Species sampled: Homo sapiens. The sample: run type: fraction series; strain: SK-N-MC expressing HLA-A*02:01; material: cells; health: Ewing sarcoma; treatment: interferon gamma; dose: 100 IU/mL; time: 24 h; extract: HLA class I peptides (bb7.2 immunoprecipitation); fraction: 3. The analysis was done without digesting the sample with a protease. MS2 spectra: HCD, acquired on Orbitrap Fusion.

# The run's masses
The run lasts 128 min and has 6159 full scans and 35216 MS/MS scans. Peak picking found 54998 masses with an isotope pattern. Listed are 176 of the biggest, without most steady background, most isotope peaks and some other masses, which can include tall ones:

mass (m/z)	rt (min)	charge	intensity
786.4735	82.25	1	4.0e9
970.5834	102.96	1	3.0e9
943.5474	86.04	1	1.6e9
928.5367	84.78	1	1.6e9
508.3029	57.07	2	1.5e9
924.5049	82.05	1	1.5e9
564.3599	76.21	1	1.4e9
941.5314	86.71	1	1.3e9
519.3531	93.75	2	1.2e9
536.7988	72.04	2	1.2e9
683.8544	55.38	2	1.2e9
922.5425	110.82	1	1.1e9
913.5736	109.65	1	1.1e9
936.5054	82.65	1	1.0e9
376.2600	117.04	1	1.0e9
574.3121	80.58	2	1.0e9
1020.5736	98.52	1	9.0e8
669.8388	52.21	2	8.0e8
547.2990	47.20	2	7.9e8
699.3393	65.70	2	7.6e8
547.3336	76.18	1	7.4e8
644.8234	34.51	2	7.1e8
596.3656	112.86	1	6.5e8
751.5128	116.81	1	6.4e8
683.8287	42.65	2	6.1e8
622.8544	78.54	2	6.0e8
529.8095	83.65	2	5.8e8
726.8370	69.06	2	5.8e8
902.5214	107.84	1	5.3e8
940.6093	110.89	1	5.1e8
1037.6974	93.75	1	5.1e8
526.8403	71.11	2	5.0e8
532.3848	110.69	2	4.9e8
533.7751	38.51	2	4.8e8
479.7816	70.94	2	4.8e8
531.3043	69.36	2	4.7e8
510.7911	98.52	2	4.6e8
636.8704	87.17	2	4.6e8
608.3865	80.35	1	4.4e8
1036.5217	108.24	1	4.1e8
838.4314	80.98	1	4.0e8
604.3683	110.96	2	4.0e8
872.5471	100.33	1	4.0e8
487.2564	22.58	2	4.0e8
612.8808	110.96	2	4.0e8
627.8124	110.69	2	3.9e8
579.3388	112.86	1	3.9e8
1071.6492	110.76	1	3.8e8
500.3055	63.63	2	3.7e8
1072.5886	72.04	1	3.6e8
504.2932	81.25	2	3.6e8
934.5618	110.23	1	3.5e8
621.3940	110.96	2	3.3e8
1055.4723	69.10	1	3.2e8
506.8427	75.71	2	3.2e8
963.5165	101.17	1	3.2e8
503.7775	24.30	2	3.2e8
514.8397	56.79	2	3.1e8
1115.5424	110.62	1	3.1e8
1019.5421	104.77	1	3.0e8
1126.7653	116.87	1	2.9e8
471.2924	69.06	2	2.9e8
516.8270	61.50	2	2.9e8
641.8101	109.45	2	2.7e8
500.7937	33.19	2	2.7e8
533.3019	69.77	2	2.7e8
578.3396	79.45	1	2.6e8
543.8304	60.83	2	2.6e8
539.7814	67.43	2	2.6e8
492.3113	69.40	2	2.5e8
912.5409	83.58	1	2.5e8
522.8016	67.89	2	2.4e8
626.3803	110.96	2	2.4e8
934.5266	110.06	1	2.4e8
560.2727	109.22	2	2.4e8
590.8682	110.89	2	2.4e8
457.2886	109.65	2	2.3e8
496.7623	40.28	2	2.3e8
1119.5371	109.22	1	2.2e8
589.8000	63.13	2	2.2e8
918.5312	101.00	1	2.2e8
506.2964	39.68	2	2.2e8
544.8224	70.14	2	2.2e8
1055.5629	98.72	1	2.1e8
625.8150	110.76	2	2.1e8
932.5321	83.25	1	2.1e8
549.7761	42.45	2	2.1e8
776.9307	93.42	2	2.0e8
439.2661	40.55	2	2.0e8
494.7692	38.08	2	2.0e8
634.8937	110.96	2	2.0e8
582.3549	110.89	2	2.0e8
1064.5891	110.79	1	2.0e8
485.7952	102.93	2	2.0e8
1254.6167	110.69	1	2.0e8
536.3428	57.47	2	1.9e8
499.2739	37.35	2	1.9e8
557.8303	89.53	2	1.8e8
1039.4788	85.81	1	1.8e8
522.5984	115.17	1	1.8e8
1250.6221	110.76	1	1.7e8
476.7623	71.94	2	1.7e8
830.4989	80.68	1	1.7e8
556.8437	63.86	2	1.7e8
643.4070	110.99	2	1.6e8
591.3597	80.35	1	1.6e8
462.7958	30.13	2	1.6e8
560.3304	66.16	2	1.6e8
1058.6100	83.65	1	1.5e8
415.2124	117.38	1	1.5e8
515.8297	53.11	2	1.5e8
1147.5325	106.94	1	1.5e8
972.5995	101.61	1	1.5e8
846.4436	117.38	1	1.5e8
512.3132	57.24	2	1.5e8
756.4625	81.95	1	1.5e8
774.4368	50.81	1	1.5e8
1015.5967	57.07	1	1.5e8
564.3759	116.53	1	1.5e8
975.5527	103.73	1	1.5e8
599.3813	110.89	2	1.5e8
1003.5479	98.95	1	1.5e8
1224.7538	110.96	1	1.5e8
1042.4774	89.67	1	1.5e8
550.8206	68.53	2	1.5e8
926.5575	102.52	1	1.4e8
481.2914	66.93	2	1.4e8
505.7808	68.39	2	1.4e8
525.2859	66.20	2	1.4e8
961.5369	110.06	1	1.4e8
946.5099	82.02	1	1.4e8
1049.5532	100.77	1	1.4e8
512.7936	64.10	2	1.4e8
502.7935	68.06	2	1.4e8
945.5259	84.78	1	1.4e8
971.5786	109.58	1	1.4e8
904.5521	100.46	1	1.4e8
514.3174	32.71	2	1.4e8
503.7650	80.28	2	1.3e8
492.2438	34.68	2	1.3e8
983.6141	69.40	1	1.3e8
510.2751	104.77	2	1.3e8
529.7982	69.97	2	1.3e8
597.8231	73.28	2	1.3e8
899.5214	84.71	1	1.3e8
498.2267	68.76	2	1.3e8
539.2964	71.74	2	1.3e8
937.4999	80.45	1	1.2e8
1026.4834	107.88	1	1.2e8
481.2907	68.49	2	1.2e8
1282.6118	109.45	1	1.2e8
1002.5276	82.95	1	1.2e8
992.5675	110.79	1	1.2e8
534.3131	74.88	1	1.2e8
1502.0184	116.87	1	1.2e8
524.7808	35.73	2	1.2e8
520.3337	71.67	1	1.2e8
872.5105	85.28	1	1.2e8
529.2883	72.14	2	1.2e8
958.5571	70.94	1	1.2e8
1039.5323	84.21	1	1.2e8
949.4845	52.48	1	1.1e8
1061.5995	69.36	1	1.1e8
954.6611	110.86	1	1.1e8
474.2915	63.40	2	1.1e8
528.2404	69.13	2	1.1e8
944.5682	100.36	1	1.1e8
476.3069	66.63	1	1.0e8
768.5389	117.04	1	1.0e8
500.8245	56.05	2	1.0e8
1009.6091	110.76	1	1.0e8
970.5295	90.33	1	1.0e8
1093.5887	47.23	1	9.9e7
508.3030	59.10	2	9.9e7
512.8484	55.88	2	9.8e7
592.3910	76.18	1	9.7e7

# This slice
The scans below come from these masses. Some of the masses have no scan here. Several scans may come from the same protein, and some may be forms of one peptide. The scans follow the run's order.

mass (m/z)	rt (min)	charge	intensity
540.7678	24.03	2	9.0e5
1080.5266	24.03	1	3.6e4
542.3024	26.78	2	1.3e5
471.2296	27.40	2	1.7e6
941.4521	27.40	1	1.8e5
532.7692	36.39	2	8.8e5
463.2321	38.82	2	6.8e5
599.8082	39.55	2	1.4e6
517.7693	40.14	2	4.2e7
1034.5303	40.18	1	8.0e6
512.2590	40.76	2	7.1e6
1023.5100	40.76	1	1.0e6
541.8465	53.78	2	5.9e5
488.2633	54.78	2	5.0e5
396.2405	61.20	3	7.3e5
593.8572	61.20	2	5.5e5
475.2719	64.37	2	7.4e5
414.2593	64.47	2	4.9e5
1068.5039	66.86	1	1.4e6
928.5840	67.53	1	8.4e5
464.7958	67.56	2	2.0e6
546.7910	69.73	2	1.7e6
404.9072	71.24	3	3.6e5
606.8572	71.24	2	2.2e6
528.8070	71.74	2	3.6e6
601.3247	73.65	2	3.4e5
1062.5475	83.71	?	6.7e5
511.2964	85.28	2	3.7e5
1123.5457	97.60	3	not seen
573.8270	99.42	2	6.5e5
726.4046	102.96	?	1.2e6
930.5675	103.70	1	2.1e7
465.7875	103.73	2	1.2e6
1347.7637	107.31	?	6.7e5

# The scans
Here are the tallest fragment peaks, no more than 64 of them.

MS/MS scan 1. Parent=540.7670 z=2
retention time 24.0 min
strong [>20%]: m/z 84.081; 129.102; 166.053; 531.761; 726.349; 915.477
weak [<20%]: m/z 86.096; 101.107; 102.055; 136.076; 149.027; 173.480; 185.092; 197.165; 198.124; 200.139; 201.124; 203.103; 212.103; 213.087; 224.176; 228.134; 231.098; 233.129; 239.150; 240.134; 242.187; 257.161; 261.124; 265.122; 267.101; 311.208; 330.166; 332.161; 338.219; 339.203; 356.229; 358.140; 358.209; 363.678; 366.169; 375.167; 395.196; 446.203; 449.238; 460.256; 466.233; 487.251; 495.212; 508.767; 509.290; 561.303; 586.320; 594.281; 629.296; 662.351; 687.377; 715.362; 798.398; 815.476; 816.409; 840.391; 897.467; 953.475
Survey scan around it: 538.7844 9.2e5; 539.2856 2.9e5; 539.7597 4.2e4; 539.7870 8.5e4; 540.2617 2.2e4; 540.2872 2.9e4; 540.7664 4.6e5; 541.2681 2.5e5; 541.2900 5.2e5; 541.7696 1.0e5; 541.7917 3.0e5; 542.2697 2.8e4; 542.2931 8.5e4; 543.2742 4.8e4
Peak assignments:
84.081,immonium K-NH3
101.107,a1
102.055,immonium E
166.053,y1
201.124,y2-CH4SO
203.103,internal TE-CO
213.087,internal TE-H2O
231.098,internal TE
239.150,b2-H2O
240.134,b2-NH3
257.161,b2
265.122,y2
330.166,internal TEV
358.209,b3
366.169,y3
449.238,b8-H2O 2+
487.251,b4
495.212,y4
508.767,precursor-CH4SO 2+
531.761,precursor-H2O 2+
586.320,b5
594.281,y5
715.362,b6
798.398,b7-H2O
816.409,b7
897.467,b8-H2O
915.477,b8
Candidate: KQTEVETVM(ox)
Chance of being right: 0.99
From: Bystin (BYSL, Q13895)
Another precursor seems to contribute: KLNPYAKTM(ox), 2+, precursor 541.29. Ions: b2 242.187, y2 267.101, b3 356.229, y3 395.196, y4 466.233, y5 629.296, y6 726.349, b7 815.476, y7 840.391, y8 953.475

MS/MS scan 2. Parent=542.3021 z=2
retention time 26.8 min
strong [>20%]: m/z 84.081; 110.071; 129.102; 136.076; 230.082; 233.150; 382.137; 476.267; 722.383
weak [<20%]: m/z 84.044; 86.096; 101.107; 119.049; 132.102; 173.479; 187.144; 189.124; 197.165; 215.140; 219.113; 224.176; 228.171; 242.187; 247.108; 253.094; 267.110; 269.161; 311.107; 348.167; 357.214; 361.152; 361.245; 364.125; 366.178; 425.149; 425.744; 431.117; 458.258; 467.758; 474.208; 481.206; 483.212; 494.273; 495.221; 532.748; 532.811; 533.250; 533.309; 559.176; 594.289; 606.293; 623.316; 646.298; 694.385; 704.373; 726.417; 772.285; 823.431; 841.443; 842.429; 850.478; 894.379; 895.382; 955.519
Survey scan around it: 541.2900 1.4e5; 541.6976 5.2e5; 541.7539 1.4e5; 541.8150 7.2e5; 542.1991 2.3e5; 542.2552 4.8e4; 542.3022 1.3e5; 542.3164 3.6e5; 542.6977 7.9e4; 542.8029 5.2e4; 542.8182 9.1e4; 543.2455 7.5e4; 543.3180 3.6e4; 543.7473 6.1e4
Peak assignments:
84.081,immonium K-NH3
86.096,immonium L/I
101.107,a1
110.071,immonium H
132.102,y1
136.076,immonium Y
224.176,b2-H2O
242.187,b2
269.161,y2
Candidate: KLYTTAHHL
Chance of being right: 0.60
From: Zinc finger protein 143 (ZNF143, P52747), if the peptide is right
Another precursor seems to contribute: KLDHEVKTL, 2+, precursor 541.82. Ions: y2 233.150, b3 357.214, y3 361.245, b4 494.273, b5 623.316, b6 722.383, y6 726.417, y7 841.443, b7 850.478

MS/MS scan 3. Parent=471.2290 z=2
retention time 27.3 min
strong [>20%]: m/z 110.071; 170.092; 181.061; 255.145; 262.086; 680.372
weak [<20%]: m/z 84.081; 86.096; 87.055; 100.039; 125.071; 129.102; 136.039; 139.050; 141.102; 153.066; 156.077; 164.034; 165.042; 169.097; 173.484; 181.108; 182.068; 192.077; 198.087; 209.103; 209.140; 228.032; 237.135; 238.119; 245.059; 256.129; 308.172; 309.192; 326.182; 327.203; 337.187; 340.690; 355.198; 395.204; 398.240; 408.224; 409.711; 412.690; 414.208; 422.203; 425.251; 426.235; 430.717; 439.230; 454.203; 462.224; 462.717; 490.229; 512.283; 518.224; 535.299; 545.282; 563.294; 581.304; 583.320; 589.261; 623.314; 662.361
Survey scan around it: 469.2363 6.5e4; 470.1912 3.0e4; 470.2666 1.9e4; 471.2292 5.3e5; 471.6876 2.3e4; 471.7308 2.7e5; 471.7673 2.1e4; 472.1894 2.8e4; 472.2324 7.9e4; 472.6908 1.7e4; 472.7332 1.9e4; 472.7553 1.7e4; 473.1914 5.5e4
Peak assignments:
87.055,a1
110.071,immonium H
141.102,internal PA-CO
169.097,internal PA
181.108,internal AH-CO
198.087,b2-CH4SO
209.103,internal AH
237.135,y2-H2O
238.119,internal PAS-H2O
245.059,b2-NH3
255.145,y2
256.129,internal PAS
262.086,b2
308.172,y3-H2O
326.182,y3
340.690,y7 2+
355.198,internal PASV
395.204,internal SVAH
412.690,b8 2+
414.208,y8 2+
425.251,y4
426.235,internal PASVA
439.230,precursor-CH4SO 2+
462.224,precursor-H2O 2+
462.717,precursor-NH3 2+
512.283,y5
563.294,internal PASVAH
583.320,y6
623.314,b7-CH4SO
662.361,y7-H2O
680.372,y7
Candidate: NM(ox)PASVAHV
Chance of being right: 0.99
From: Cbp/p300-interacting transactivator 2 (CITED2, Q99967)

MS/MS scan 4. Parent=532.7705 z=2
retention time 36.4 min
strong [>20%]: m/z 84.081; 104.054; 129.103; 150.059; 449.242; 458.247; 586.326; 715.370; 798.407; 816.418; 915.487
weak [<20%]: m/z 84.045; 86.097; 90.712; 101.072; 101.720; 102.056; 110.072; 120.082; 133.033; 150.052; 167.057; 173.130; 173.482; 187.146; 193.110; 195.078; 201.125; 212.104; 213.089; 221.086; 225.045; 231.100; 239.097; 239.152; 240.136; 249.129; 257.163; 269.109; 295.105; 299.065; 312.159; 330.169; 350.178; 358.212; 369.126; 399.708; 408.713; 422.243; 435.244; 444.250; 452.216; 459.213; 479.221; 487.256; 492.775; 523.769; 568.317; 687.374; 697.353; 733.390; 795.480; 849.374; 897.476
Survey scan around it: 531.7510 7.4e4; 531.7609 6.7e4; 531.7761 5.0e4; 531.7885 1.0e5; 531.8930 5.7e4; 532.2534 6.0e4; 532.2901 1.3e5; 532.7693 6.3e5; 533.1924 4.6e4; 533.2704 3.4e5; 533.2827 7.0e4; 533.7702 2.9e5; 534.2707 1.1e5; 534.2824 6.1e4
Against scan 1, this peptide measures about 15.99 Da lighter. The peaks in common include scan 1's b2, b3, b4, b5, b6, b7 and b8. Shifted by that mass: scan 1's y1 to 150.059, y2 to 249.129, y3 to 350.178, y4 to 479.221.
Peak assignments:
84.045,immonium E-H2O
84.081,immonium K-NH3
101.072,immonium Q
102.056,immonium E
104.054,immonium M
150.059,y1
173.130,internal TV-CO
201.125,internal TV
213.089,internal TE-H2O
231.100,internal TE
239.152,b2-H2O
240.136,b2-NH3
249.129,y2
257.163,b2
312.159,internal TEV-H2O
330.169,internal TEV
350.178,y3
358.212,b3
399.708,b7-H2O 2+
408.713,b7 2+
449.242,b8-H2O 2+
458.247,b8 2+
459.213,internal TEVE
479.221,y4
487.256,b4
523.769,precursor-H2O 2+
568.317,b5-H2O
586.326,b5
687.374,a6
697.353,b6-H2O
715.370,b6
798.407,b7-H2O
816.418,b7
897.476,b8-H2O
915.487,b8
Candidate: KQTEVETVM
Chance of being right: 0.99
From: Bystin (BYSL, Q13895)

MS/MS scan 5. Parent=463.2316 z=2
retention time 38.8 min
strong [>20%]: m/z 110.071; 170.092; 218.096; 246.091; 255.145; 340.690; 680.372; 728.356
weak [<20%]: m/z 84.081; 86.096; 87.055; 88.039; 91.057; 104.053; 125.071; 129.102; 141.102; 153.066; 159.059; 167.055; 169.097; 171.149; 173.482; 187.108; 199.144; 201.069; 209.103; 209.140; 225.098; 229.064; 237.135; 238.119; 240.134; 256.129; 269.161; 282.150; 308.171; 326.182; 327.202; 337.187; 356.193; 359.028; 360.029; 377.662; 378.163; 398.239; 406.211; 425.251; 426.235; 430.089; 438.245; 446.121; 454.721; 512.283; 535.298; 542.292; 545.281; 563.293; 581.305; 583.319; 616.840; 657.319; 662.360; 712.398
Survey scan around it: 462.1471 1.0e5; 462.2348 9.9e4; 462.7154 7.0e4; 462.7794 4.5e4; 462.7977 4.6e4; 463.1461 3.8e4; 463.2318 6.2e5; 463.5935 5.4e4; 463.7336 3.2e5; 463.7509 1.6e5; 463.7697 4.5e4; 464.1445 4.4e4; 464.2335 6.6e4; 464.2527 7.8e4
Against scan 3, the neutral mass is about 15.99 Da lighter. The peaks in common include that scan's y2, y3, y4, y5, y6, y7 and y7 2+. Shifted by that mass, divided by the ion's charge: that scan's b2 to 246.091, y8 2+ to 406.211.
Peak assignments:
87.055,a1
104.053,immonium M
110.071,immonium H
141.102,internal PA-CO
169.097,internal PA
187.108,internal SV
209.103,internal AH
218.096,a2
229.064,b2-NH3
237.135,y2-H2O
238.119,internal PAS-H2O
246.091,b2
255.145,y2
256.129,internal PAS
308.171,y3-H2O
326.182,y3
340.690,y7 2+
406.211,y8 2+
425.251,y4
426.235,internal PASVA
454.721,precursor-NH3 2+
512.283,y5
563.293,internal PASVAH
583.319,y6
662.360,y7-H2O
680.372,y7
Candidate: NMPASVAHV
Chance of being right: 0.99
From: Cbp/p300-interacting transactivator 2 (CITED2, Q99967)
Another precursor seems to contribute: VVADSVSHI, 2+, precursor 463.75. Ions: b2 199.144, y2 269.161, y3 356.193, y5 542.292, y6 657.319, y7 728.356

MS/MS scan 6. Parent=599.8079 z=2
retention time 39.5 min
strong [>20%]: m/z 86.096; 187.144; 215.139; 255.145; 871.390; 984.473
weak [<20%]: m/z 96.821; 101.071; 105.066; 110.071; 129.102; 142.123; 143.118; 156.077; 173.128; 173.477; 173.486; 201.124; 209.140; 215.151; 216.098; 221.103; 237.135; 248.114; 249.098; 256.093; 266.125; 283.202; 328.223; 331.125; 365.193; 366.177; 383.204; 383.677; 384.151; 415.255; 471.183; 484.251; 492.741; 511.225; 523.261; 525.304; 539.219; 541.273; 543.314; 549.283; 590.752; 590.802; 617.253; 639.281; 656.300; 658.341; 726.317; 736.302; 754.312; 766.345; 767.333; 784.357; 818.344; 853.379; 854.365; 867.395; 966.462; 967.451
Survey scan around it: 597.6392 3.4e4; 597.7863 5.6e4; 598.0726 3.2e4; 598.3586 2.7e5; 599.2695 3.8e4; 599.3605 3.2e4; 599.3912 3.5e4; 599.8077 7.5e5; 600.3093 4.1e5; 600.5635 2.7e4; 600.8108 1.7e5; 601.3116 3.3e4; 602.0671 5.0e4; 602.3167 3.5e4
Peak assignments:
86.096,immonium L/I
101.071,immonium Q
110.071,immonium H
173.128,internal IS-CO
187.144,a2
201.124,internal IS
215.139,b2
216.098,internal SQ
237.135,y2-H2O
255.145,y2
266.125,internal QH
328.223,b3
331.125,internal SQD
365.193,y3-H2O
366.177,y3-NH3
383.204,y3
383.677,y7-H2O 2+
415.255,b4
484.251,y4
492.741,y9 2+
523.261,y5-H2O
525.304,b5-H2O
541.273,y5
543.314,b5
549.283,y10 2+
590.802,precursor-H2O 2+
656.300,y6
658.341,b6
766.345,y7-H2O
767.333,y7-NH3
784.357,y7
853.379,y8-H2O
854.365,y8-NH3
871.390,y8
966.462,y9-H2O
967.451,y9-NH3
984.473,y9
Candidate: TLISQDGTQHV
Chance of being right: 0.99
From: Zinc finger protein 143 (ZNF143, P52747)

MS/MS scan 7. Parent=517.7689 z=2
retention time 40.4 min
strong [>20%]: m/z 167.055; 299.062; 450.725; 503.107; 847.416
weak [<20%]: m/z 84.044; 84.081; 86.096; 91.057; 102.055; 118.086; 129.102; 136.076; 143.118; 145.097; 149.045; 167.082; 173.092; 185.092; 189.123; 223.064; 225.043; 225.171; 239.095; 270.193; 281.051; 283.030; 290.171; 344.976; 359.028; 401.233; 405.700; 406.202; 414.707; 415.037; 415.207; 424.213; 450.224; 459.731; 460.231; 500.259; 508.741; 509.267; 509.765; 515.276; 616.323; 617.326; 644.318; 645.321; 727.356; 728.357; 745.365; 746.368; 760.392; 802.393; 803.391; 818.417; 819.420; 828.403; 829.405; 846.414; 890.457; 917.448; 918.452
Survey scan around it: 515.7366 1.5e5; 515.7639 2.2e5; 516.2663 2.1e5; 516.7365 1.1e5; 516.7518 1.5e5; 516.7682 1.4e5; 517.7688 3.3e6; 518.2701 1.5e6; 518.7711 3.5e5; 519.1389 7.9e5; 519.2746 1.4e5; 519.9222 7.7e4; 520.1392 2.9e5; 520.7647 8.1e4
Peak assignments:
84.044,immonium E-H2O
86.096,immonium L/I
102.055,immonium E
118.086,y1
189.123,y2
270.193,b2
290.171,y3
401.233,b3
414.707,b7-H2O 2+
450.224,b8-H2O 2+
515.276,b4
616.323,a5
644.318,b5
727.356,b6-H2O
745.365,b6
818.417,a7
828.403,b7-H2O
846.414,b7
917.448,b8
Candidate: RLMNETTAV
Chance of being right: 0.99
From: Heat shock 70 kDa protein 4L (HSPA4L, O95757) (or a close relative)

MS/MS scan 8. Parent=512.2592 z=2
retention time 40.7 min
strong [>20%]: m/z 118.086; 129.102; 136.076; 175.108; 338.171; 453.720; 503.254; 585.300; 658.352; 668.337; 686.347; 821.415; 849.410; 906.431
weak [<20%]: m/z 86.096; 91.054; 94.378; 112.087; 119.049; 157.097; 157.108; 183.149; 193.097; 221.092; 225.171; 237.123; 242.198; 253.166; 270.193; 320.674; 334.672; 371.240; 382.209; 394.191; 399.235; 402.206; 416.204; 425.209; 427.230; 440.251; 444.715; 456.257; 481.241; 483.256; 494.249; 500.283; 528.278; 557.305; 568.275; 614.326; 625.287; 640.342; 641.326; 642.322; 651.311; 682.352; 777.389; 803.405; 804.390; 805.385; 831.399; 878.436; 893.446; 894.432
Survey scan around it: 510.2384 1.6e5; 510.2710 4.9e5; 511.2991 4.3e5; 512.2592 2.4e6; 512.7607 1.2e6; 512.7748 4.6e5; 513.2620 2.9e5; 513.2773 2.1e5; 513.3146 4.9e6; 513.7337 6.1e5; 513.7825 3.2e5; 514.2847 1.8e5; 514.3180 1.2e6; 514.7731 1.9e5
Peak assignments:
86.096,immonium L/I
112.087,immonium R-NH3
118.086,y1
136.076,immonium Y
157.097,y2-H2O
175.108,y2
193.097,internal YG-CO
221.092,internal YG
242.198,a2
253.166,b2-NH3
270.193,b2
334.672,b6-H2O 2+
338.171,y3
371.240,a3
382.209,b3-NH3
399.235,b3
416.204,b7-H2O 2+
425.209,b7 2+
444.715,b8-H2O 2+
453.720,b8 2+
500.283,a4
503.254,precursor-H2O 2+
528.278,b4
557.305,a5
568.275,b5-NH3
585.300,b5
625.287,y6
658.352,a6
668.337,b6-H2O
686.347,b6
821.415,a7
831.399,b7-H2O
849.410,b7
878.436,a8
906.431,b8
Candidate: RIEEGTYGV
Chance of being right: 0.99
From: Cyclin-dependent kinase 11A (CDK11A, Q9UQ88) (or a close relative)

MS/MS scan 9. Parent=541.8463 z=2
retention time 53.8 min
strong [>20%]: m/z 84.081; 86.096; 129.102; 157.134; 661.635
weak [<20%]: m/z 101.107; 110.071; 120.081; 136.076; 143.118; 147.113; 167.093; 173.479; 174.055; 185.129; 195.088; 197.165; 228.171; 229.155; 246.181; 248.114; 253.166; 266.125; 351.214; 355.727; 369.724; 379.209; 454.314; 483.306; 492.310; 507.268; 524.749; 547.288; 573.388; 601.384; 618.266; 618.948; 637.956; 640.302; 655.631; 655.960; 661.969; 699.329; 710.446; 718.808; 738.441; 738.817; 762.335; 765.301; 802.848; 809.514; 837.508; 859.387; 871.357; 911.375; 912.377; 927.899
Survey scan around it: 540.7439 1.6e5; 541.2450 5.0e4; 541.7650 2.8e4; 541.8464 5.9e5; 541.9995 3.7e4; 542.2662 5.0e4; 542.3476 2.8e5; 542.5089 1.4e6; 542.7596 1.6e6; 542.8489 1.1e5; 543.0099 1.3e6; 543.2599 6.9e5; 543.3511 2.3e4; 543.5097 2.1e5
Peak assignments:
84.081,immonium K-NH3
86.096,immonium L/I
101.107,immonium K
110.071,immonium H
120.081,immonium F
157.134,a2
185.129,b2
228.171,y2-H2O
229.155,y2-NH3
246.181,y2
369.724,b6 2+
454.314,b4
483.306,b8 2+
573.388,a5
601.384,b5
710.446,a6
738.441,b6
809.514,a7
837.508,b7
Candidate: ALIRFHVKV
Chance of being right: 0.99
From: Constitutive coactivator of PPAR-gamma-like protein 1 (FAM120A, Q9NZB2)

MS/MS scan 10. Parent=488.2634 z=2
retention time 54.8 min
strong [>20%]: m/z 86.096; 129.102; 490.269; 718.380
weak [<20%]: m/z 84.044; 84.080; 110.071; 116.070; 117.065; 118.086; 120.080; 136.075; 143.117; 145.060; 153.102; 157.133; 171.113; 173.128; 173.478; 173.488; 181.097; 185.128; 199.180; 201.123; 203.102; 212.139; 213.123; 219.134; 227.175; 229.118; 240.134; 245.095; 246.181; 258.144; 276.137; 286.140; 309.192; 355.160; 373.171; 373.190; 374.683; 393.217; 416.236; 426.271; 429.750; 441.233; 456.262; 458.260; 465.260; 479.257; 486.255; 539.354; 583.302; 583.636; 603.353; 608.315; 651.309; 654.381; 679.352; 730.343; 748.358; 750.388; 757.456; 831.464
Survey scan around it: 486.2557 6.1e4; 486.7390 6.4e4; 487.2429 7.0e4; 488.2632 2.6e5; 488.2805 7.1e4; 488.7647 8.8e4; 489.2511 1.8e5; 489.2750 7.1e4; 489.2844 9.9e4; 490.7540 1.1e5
Peak assignments:
84.080,immonium K-NH3
86.096,immonium L/I
117.065,a2
118.086,y1
143.117,internal GL-CO
145.060,b2
171.113,internal GL
201.123,internal LD-CO
229.118,internal LD
240.134,b3-H2O
245.095,internal PM(ox)
246.181,y2
258.144,b3
276.137,internal M(ox)K
286.140,internal GLD
355.160,b4-H2O
373.171,b4
373.190,internal PM(ox)K
393.217,y3
416.236,y7 2+
426.271,y4-CH4SO
456.262,precursor-CH4SO 2+
458.260,a5
479.257,precursor-H2O 2+
486.255,b5
490.269,y4
539.354,y5-CH4SO
583.302,b6
603.353,y5
654.381,y6-CH4SO
718.380,y6
730.343,b7
831.464,y7
Candidate: SGLDLPM(ox)KV
Chance of being right: 0.99
From: Chitobiosyldiphosphodolichol beta-mannosyltransferase (ALG1, Q9BT22) (or a close relative)

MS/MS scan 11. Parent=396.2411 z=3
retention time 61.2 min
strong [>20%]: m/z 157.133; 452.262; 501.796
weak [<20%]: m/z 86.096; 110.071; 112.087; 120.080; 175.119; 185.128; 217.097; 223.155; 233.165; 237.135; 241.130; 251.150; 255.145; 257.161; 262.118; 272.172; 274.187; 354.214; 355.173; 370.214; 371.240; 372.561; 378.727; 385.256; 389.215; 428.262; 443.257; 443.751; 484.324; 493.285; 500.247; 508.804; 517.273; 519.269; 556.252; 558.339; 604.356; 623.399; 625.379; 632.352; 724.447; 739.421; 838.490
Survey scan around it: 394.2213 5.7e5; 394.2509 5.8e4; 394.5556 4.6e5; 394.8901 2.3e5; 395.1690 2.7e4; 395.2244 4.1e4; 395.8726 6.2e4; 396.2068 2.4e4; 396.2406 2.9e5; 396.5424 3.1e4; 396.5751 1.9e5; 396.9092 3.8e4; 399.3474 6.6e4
Peak assignments:
86.096,immonium L/I
112.087,immonium R-NH3
120.080,immonium F
157.133,a2
185.128,b2
257.161,y2-NH3
262.118,internal FN
274.187,y2
354.214,y3-NH3
371.240,y3
372.561,y9 3+
428.262,y7 2+
484.324,y4
493.285,y8-NH3 2+
501.796,y8 2+
519.269,internal FNTR
558.339,y9 2+
623.399,y5-NH3
724.447,y6-NH3
838.490,y7-NH3
Candidate: ALFNTRIPRV
Chance of being right: 0.99
From: Exosome complex component RRP42 (EXOSC7, Q15024)

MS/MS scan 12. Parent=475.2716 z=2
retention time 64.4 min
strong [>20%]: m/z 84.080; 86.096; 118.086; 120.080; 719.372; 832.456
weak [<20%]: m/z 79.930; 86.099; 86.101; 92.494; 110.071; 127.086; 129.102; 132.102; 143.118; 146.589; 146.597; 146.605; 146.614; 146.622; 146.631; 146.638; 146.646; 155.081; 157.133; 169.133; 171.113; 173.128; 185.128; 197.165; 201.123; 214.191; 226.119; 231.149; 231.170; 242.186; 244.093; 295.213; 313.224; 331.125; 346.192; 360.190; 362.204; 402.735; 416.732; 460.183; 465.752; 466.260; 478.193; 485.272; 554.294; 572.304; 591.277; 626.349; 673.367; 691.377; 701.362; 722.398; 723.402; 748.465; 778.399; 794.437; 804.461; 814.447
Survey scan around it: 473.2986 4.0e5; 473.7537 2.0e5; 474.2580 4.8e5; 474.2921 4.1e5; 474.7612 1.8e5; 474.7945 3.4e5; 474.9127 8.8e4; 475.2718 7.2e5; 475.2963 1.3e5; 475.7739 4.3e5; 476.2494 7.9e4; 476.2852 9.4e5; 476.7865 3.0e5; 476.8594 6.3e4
Peak assignments:
84.080,immonium K-NH3
86.096,immonium L/I
118.086,y1
120.080,immonium F
157.133,internal LA-CO
185.128,internal LA
214.191,a2
231.170,y2
242.186,b2
244.093,internal AGD
295.213,b3-H2O
313.224,b3
331.125,internal AGDS
360.190,b7 2+
416.732,b8 2+
485.272,b5
554.294,b6-H2O
572.304,b6
691.377,a7
701.362,b7-H2O
719.372,b7
804.461,a8
814.447,b8-H2O
832.456,b8
Candidate: KLAGDSFIV
Chance of being right: 0.99
From: TATA box-binding protein-associated factor RNA polymerase I subunit D (TAF1D, Q9H5J8)

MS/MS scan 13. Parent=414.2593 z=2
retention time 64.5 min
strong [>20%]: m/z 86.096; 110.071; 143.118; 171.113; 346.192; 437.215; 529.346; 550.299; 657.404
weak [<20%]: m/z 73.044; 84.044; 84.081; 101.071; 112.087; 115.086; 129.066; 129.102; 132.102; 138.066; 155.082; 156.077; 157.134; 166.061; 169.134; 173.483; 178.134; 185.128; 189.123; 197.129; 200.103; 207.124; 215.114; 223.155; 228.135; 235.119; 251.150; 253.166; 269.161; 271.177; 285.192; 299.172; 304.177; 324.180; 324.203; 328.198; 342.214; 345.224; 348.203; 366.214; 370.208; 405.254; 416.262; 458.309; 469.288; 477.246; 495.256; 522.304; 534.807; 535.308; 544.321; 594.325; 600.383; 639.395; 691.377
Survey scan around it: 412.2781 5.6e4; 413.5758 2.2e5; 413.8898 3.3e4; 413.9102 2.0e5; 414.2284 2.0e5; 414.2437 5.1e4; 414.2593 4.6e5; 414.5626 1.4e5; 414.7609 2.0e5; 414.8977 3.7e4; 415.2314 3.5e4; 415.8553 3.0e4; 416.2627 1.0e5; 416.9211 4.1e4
Peak assignments:
86.096,immonium L/I
101.071,internal GA-CO
112.087,immonium R-NH3
129.066,internal GA
132.102,y1
143.118,a2
157.134,internal AL-CO
171.113,b2
185.128,internal AL
189.123,y2
200.103,internal GAA
228.135,b3
271.177,a4
299.172,b4
328.198,y3-NH3
342.214,a5
345.224,y3
370.208,b5
405.254,precursor-H2O 2+
458.309,y4
529.346,y5
600.383,y6
639.395,b7
657.404,y7
Candidate: GLGAALRGL
Chance of being right: 0.98
From: Neutral amino acid transporter A (SLC1A4, P43007)

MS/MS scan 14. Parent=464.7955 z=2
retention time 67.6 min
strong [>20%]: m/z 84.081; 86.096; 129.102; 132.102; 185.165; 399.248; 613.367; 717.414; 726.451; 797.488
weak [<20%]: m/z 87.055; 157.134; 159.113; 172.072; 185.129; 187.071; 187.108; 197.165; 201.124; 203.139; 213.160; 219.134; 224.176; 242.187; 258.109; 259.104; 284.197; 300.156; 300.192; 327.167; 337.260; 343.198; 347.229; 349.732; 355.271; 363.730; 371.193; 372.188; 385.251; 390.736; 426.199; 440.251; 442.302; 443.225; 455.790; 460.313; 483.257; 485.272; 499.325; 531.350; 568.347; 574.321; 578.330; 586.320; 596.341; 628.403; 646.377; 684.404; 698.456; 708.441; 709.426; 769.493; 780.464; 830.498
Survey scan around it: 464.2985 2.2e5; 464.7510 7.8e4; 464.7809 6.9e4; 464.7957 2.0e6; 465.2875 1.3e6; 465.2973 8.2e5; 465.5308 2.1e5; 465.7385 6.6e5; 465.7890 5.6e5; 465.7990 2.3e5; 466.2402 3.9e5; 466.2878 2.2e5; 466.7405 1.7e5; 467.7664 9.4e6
Peak assignments:
84.081,immonium K-NH3
86.096,immonium L/I
87.055,immonium N
132.102,y1
172.072,internal GN
185.129,y2-H2O
201.124,internal LS
203.139,y2
224.176,b2-H2O
242.187,b2
259.104,internal SGN
337.260,b3-H2O
355.271,b3
363.730,b7 2+
372.188,internal LSGN
390.736,b8-NH3 2+
399.248,b8 2+
442.302,b4
455.790,precursor-H2O 2+
499.325,b5
574.321,y6
596.341,b6-NH3
613.367,b6
698.456,a7
708.441,b7-H2O
709.426,b7-NH3
726.451,b7
769.493,a8
780.464,b8-NH3
797.488,b8
Candidate: KLLSGNLAL
Chance of being right: 0.99
From: Transmembrane protein 177 (TMEM177, Q53S58)
Another precursor seems to contribute: VLADALKSI, 2+, precursor 465.29. Ions: b2 213.160, y2 219.134, b3 284.197, y3 347.229, y4 460.313, y5 531.350, y6 646.377, y7 717.414, y8 830.498

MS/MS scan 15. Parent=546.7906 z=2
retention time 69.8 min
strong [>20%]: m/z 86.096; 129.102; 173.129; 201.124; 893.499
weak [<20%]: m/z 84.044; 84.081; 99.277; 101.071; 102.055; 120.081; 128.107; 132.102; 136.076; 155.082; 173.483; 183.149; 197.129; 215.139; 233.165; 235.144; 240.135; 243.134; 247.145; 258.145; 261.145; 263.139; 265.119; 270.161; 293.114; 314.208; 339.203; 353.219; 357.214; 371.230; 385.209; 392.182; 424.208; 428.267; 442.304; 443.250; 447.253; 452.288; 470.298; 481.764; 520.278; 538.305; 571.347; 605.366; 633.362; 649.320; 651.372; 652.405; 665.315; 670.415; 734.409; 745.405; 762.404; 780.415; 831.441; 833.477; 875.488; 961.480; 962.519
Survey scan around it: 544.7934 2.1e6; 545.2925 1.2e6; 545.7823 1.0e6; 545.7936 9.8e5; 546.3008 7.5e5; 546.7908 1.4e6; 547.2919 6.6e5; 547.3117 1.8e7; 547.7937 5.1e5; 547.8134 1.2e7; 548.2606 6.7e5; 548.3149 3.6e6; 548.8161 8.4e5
Peak assignments:
84.044,immonium E-H2O
84.081,immonium K-NH3
86.096,immonium L/I
102.055,immonium E
132.102,y1
136.076,immonium Y
243.134,y2-H2O
261.145,y2
428.267,b3
665.315,y6
745.405,b6
961.480,b8
Candidate: KIWPGYSEL
Chance of being right: 0.90
From: Cyclin-dependent kinase 11A (CDK11A, Q9UQ88) (or a close relative)
Another precursor seems to contribute: TVLEKVYEL, 2+, precursor 547.31. Ions: b2 201.124, b3 314.208, y3 424.208, b4 443.250, b5 571.347, y5 651.372, b6 670.415, y6 780.415, b7 833.477, y7 893.499, b8 962.519

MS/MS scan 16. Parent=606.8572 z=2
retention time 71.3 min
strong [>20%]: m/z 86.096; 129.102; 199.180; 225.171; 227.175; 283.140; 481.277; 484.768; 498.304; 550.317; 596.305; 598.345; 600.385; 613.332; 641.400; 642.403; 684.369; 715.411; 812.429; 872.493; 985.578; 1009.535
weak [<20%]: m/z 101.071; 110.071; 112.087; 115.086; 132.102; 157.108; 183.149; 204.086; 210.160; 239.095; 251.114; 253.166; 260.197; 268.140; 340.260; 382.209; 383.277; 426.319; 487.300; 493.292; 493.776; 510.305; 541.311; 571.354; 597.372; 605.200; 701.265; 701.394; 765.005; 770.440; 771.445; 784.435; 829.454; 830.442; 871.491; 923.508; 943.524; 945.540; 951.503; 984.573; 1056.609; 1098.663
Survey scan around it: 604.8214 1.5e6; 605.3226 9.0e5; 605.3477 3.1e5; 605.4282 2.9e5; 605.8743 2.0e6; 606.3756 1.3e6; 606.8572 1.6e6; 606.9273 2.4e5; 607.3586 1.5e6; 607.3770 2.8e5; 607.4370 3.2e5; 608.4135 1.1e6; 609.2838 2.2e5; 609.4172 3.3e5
Peak assignments:
86.096,immonium L/I
101.071,immonium Q
112.087,immonium R-NH3
132.102,y1
227.175,y2-H2O
253.166,b2-NH3
383.277,b3
481.277,b4-NH3
484.768,b8 2+
498.304,b4
541.311,b9 2+
596.305,b5-NH3
598.345,precursor-NH3 2+
600.385,y5
613.332,b5
684.369,b6
715.411,y6
784.435,a7
812.429,b7
830.442,y7
943.524,y8
951.503,b8-NH3
1056.609,y9
Candidate: RLLDDAQRLL
Chance of being right: 0.99
From: Zinc finger protein 419 (ZNF419, Q96HQ0) (or a close relative)

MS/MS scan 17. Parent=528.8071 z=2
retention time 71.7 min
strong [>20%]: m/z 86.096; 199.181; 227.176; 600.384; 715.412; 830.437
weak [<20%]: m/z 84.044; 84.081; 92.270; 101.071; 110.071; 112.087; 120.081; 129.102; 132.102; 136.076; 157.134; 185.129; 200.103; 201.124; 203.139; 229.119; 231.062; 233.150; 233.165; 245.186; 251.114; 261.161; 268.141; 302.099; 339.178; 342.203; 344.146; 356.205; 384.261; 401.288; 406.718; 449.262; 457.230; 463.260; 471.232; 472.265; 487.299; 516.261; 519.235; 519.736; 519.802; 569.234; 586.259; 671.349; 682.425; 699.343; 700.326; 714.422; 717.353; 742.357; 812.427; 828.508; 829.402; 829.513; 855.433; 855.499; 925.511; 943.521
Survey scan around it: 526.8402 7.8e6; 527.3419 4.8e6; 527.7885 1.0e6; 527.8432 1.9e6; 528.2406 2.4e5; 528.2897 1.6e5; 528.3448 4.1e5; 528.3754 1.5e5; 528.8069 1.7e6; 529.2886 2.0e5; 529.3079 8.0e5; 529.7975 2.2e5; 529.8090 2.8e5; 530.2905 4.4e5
Compared with scan 16, this peptide measures about 156.10 Da lighter. The peaks in common include that scan's y1, y5, y6, y7 and y8. Moved by the same mass, divided by the ion's charge: that scan's b3 to 227.176 (b2 here), b4 to 342.203 (b3 here), b5 to 457.230 (b4 here), b8 2+ to 406.718 (b7 2+ here), b9 2+ to 463.260 (b8 2+ here).
Peak assignments:
84.044,immonium Q-NH3
86.096,immonium L/I
101.071,immonium Q
112.087,immonium R-NH3
132.102,y1
199.181,a2
200.103,internal AQ
201.124,internal LD-CO
227.176,b2
229.119,internal LD
231.062,internal DD
245.186,y2
302.099,internal DDA
342.203,b3
344.146,internal LDD
356.205,internal AQR
384.261,y3-NH3
401.288,y3
406.718,b7 2+
457.230,b4
463.260,b8 2+
471.232,internal DAQR
472.265,y8 2+
519.802,precursor-H2O 2+
600.384,y5
715.412,y6
812.427,b7
830.437,y7
925.511,b8
943.521,y8
Candidate: LLDDAQRLL
Chance of being right: 0.99
From: Zinc finger protein 419 (ZNF419, Q96HQ0) (or a close relative)

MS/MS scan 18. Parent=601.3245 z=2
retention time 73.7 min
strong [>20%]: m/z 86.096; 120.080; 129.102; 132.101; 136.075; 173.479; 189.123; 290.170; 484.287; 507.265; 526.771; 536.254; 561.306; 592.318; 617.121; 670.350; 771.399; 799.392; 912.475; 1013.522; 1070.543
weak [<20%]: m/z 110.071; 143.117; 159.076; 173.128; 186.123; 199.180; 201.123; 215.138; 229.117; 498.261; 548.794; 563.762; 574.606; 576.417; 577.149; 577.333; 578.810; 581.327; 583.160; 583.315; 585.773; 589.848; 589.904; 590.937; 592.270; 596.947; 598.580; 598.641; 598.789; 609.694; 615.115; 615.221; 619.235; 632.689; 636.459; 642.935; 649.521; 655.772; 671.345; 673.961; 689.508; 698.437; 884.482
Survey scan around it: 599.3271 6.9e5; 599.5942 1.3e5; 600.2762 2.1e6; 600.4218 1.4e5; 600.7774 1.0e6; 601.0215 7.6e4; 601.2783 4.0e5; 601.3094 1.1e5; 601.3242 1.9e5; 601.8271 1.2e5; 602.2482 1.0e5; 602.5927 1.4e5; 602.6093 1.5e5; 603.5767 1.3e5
Peak assignments:
86.096,immonium L/I
132.101,y1
159.076,internal TG
189.123,y2
215.138,internal LT
290.170,y3
484.287,b4
498.261,b9-H2O 2+
507.265,b9 2+
526.771,b10-H2O 2+
592.318,precursor-H2O 2+
670.350,b6
771.399,a7
799.392,b7
884.482,a8
912.475,b8
1013.522,b9
1070.543,b10
Candidate: RLVDADELTGL
Chance of being right: 0.99
From: Frizzled-4 (FZD4, Q9ULV1)

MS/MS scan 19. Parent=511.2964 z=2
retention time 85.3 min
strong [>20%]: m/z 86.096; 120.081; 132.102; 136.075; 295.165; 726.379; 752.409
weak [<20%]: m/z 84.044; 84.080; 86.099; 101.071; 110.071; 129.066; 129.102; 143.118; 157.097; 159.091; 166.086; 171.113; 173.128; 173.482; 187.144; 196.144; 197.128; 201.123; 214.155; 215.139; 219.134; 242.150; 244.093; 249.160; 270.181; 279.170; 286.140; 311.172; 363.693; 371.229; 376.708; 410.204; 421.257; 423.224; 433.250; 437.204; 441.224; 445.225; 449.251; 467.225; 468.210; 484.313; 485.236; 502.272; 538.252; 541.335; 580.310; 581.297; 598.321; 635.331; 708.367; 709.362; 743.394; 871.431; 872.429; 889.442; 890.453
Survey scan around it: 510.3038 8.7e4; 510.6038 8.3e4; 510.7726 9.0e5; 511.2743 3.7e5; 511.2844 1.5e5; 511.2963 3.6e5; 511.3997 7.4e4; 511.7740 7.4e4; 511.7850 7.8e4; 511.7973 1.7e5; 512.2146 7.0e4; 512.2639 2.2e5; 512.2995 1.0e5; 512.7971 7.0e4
Peak assignments: nothing assigned
Candidate: no confident match
Part of the spectrum fits: QLADGLQYI, 2+, precursor 510.77. Ions: y1 132.102, b2 242.150, y2 295.165, y3 423.224, b5 485.236, b6 598.321, b7 726.379, b8 889.442

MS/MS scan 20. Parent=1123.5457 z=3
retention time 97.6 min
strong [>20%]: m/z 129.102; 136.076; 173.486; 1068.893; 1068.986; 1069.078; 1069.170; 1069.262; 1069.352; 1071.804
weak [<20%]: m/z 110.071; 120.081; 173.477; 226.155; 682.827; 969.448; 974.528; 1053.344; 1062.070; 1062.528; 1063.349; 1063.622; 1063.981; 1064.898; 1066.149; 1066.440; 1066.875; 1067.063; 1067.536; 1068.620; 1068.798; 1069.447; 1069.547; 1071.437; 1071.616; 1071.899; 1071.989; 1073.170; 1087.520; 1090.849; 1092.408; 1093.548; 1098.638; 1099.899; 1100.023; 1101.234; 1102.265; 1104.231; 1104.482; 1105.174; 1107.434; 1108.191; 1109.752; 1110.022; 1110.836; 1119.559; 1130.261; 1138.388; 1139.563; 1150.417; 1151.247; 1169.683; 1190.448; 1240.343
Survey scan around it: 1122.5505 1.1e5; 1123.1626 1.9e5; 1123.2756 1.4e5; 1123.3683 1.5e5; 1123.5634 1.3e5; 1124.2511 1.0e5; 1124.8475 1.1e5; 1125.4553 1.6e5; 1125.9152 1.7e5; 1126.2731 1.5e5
Peak assignments: nothing assigned
Candidate: none found

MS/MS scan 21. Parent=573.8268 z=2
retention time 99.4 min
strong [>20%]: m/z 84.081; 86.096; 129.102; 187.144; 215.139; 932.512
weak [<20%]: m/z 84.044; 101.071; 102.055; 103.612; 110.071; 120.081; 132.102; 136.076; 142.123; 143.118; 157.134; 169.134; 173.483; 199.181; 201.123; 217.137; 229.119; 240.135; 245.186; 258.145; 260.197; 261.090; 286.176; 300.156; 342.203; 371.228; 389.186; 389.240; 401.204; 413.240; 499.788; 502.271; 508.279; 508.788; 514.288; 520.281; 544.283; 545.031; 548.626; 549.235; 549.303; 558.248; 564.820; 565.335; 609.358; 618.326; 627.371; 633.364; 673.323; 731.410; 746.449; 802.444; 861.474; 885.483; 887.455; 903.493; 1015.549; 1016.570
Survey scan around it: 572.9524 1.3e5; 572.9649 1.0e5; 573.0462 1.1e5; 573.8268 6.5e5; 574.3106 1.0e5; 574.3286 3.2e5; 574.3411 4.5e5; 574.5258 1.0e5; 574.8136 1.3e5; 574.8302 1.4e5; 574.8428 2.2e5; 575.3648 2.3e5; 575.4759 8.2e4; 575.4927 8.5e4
Peak assignments:
84.044,immonium E-H2O
84.081,immonium K-NH3
86.096,immonium L/I
102.055,immonium E
132.102,y1
187.144,a2
201.123,internal DI-CO
215.139,b2
229.119,internal DI
240.135,internal EK-H2O
258.145,internal EK
260.197,y2
261.090,internal ME
286.176,b3
300.156,internal LAD
342.203,internal DII
371.228,y3-H2O
389.186,internal MEK
389.240,y3
401.204,b4
413.240,internal LADI
502.271,y4-H2O
508.279,b9 2+
514.288,b5
520.281,y4
564.820,precursor-H2O 2+
609.358,b6-H2O
627.371,b6
633.364,y5
746.449,y6
861.474,y7
887.455,b8
932.512,y8
1015.549,b9
Candidate: TLADIIMEKL
Chance of being right: 0.99
From: Bystin (BYSL, Q13895)

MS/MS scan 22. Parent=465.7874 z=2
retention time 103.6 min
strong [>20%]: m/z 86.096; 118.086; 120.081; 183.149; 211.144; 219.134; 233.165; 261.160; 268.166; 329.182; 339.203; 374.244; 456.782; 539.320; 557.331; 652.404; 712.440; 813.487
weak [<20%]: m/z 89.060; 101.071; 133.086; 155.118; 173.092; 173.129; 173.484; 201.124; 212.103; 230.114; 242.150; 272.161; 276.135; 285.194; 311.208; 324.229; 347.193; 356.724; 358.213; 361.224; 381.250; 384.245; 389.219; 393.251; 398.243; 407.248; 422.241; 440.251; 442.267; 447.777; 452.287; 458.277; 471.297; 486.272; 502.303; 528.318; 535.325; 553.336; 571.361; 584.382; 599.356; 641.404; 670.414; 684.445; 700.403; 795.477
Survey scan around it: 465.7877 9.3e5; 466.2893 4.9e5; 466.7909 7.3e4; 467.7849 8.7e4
Peak assignments:
86.096,immonium L/I
118.086,y1
120.081,immonium F
173.092,internal AT
183.149,internal LP-CO
201.124,y2-H2O
211.144,internal LP
212.103,internal GAT-H2O
219.134,y2
230.114,internal GAT
233.165,a2
242.150,internal IGA
261.160,b2
268.166,internal PIG
272.161,y3-H2O
324.229,internal ILP
329.182,y4-H2O
339.203,internal PIGA
347.193,y4
374.244,b3
381.250,internal LPIG
440.251,internal PIGAT
442.267,y5-H2O
456.782,precursor-H2O 2+
471.297,b4
539.320,y6-H2O
557.331,y6
584.382,b5
641.404,b6
652.404,y7-H2O
670.414,y7
684.445,a7
712.440,b7
795.477,b8-H2O
813.487,b8
Candidate: FILPIGATV
Chance of being right: 0.99
From: Neutral amino acid transporter A (SLC1A4, P43007) (or a close relative)

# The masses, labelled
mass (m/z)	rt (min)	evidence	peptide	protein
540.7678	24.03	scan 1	KQTEVETVM(ox)	BYSL
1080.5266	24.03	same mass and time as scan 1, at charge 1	KQTEVETVM(ox)	BYSL
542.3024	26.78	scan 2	KLYTTAHHL (uncertain)	ZNF143, if the peptide is right
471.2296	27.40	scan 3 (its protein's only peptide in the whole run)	NM(ox)PASVAHV	CITED2 (rests on one peptide)
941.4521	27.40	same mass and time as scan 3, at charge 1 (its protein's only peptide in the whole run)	NM(ox)PASVAHV	CITED2 (rests on one peptide)
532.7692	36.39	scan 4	KQTEVETVM	BYSL
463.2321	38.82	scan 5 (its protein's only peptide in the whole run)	NMPASVAHV	CITED2 (rests on one peptide)
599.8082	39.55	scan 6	TLISQDGTQHV	ZNF143
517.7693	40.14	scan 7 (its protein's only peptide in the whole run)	RLMNETTAV	HSPA4L (or a close relative) (rests on one peptide)
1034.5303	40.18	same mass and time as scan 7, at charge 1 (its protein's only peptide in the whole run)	RLMNETTAV	HSPA4L (or a close relative) (rests on one peptide)
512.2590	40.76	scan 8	RIEEGTYGV	CDK11A (or a close relative)
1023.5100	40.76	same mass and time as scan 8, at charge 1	RIEEGTYGV	CDK11A (or a close relative)
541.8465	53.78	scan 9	ALIRFHVKV	FAM120A
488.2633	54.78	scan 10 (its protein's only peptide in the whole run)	SGLDLPM(ox)KV	ALG1 (or a close relative) (rests on one peptide)
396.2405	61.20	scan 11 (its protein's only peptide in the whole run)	ALFNTRIPRV	EXOSC7 (rests on one peptide)
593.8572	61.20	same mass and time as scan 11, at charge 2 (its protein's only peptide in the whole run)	ALFNTRIPRV	EXOSC7 (rests on one peptide)
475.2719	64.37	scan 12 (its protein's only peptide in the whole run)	KLAGDSFIV	TAF1D (rests on one peptide)
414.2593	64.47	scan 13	GLGAALRGL	SLC1A4
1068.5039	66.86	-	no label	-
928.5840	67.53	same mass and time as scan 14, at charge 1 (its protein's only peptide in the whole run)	KLLSGNLAL	TMEM177 (rests on one peptide)
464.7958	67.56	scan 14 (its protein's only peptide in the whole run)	KLLSGNLAL	TMEM177 (rests on one peptide)
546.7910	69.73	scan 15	KIWPGYSEL	CDK11A (or a close relative)
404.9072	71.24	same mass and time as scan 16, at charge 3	RLLDDAQRLL	ZNF419 (or a close relative)
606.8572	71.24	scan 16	RLLDDAQRLL	ZNF419 (or a close relative)
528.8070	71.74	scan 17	LLDDAQRLL	ZNF419 (or a close relative)
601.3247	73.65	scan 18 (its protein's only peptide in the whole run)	RLVDADELTGL	FZD4 (rests on one peptide)
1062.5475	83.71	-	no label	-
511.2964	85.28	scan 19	no label	-
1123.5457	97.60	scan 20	no label	-
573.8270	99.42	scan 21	TLADIIMEKL	BYSL
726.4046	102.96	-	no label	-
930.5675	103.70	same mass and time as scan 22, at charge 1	FILPIGATV	SLC1A4 (or a close relative)
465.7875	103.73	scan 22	FILPIGATV	SLC1A4 (or a close relative)
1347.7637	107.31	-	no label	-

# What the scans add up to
- Scans 1, 4 and 21: 2 peptides of Bystin (BYSL, Q13895). These scans cover residues 146-155 and 158-166 of its 437 residues.
- Scans 8 and 15: 2 peptides of Cyclin-dependent kinase 11A (CDK11A, Q9UQ88). These scans cover residues 431-439 and 648-656 of its 783 residues. Each could also come from a close relative.
- Scans 13 and 22: 2 peptides of Neutral amino acid transporter A (SLC1A4, P43007). These scans cover residues 57-65 and 369-377 of its 532 residues. 1 of the peptides could also come from a close relative.
- Scans 16 and 17: 2 peptides of Zinc finger protein 419 (ZNF419, Q96HQ0). These scans cover residues 42-51 of its 510 residues. Each could also come from a close relative.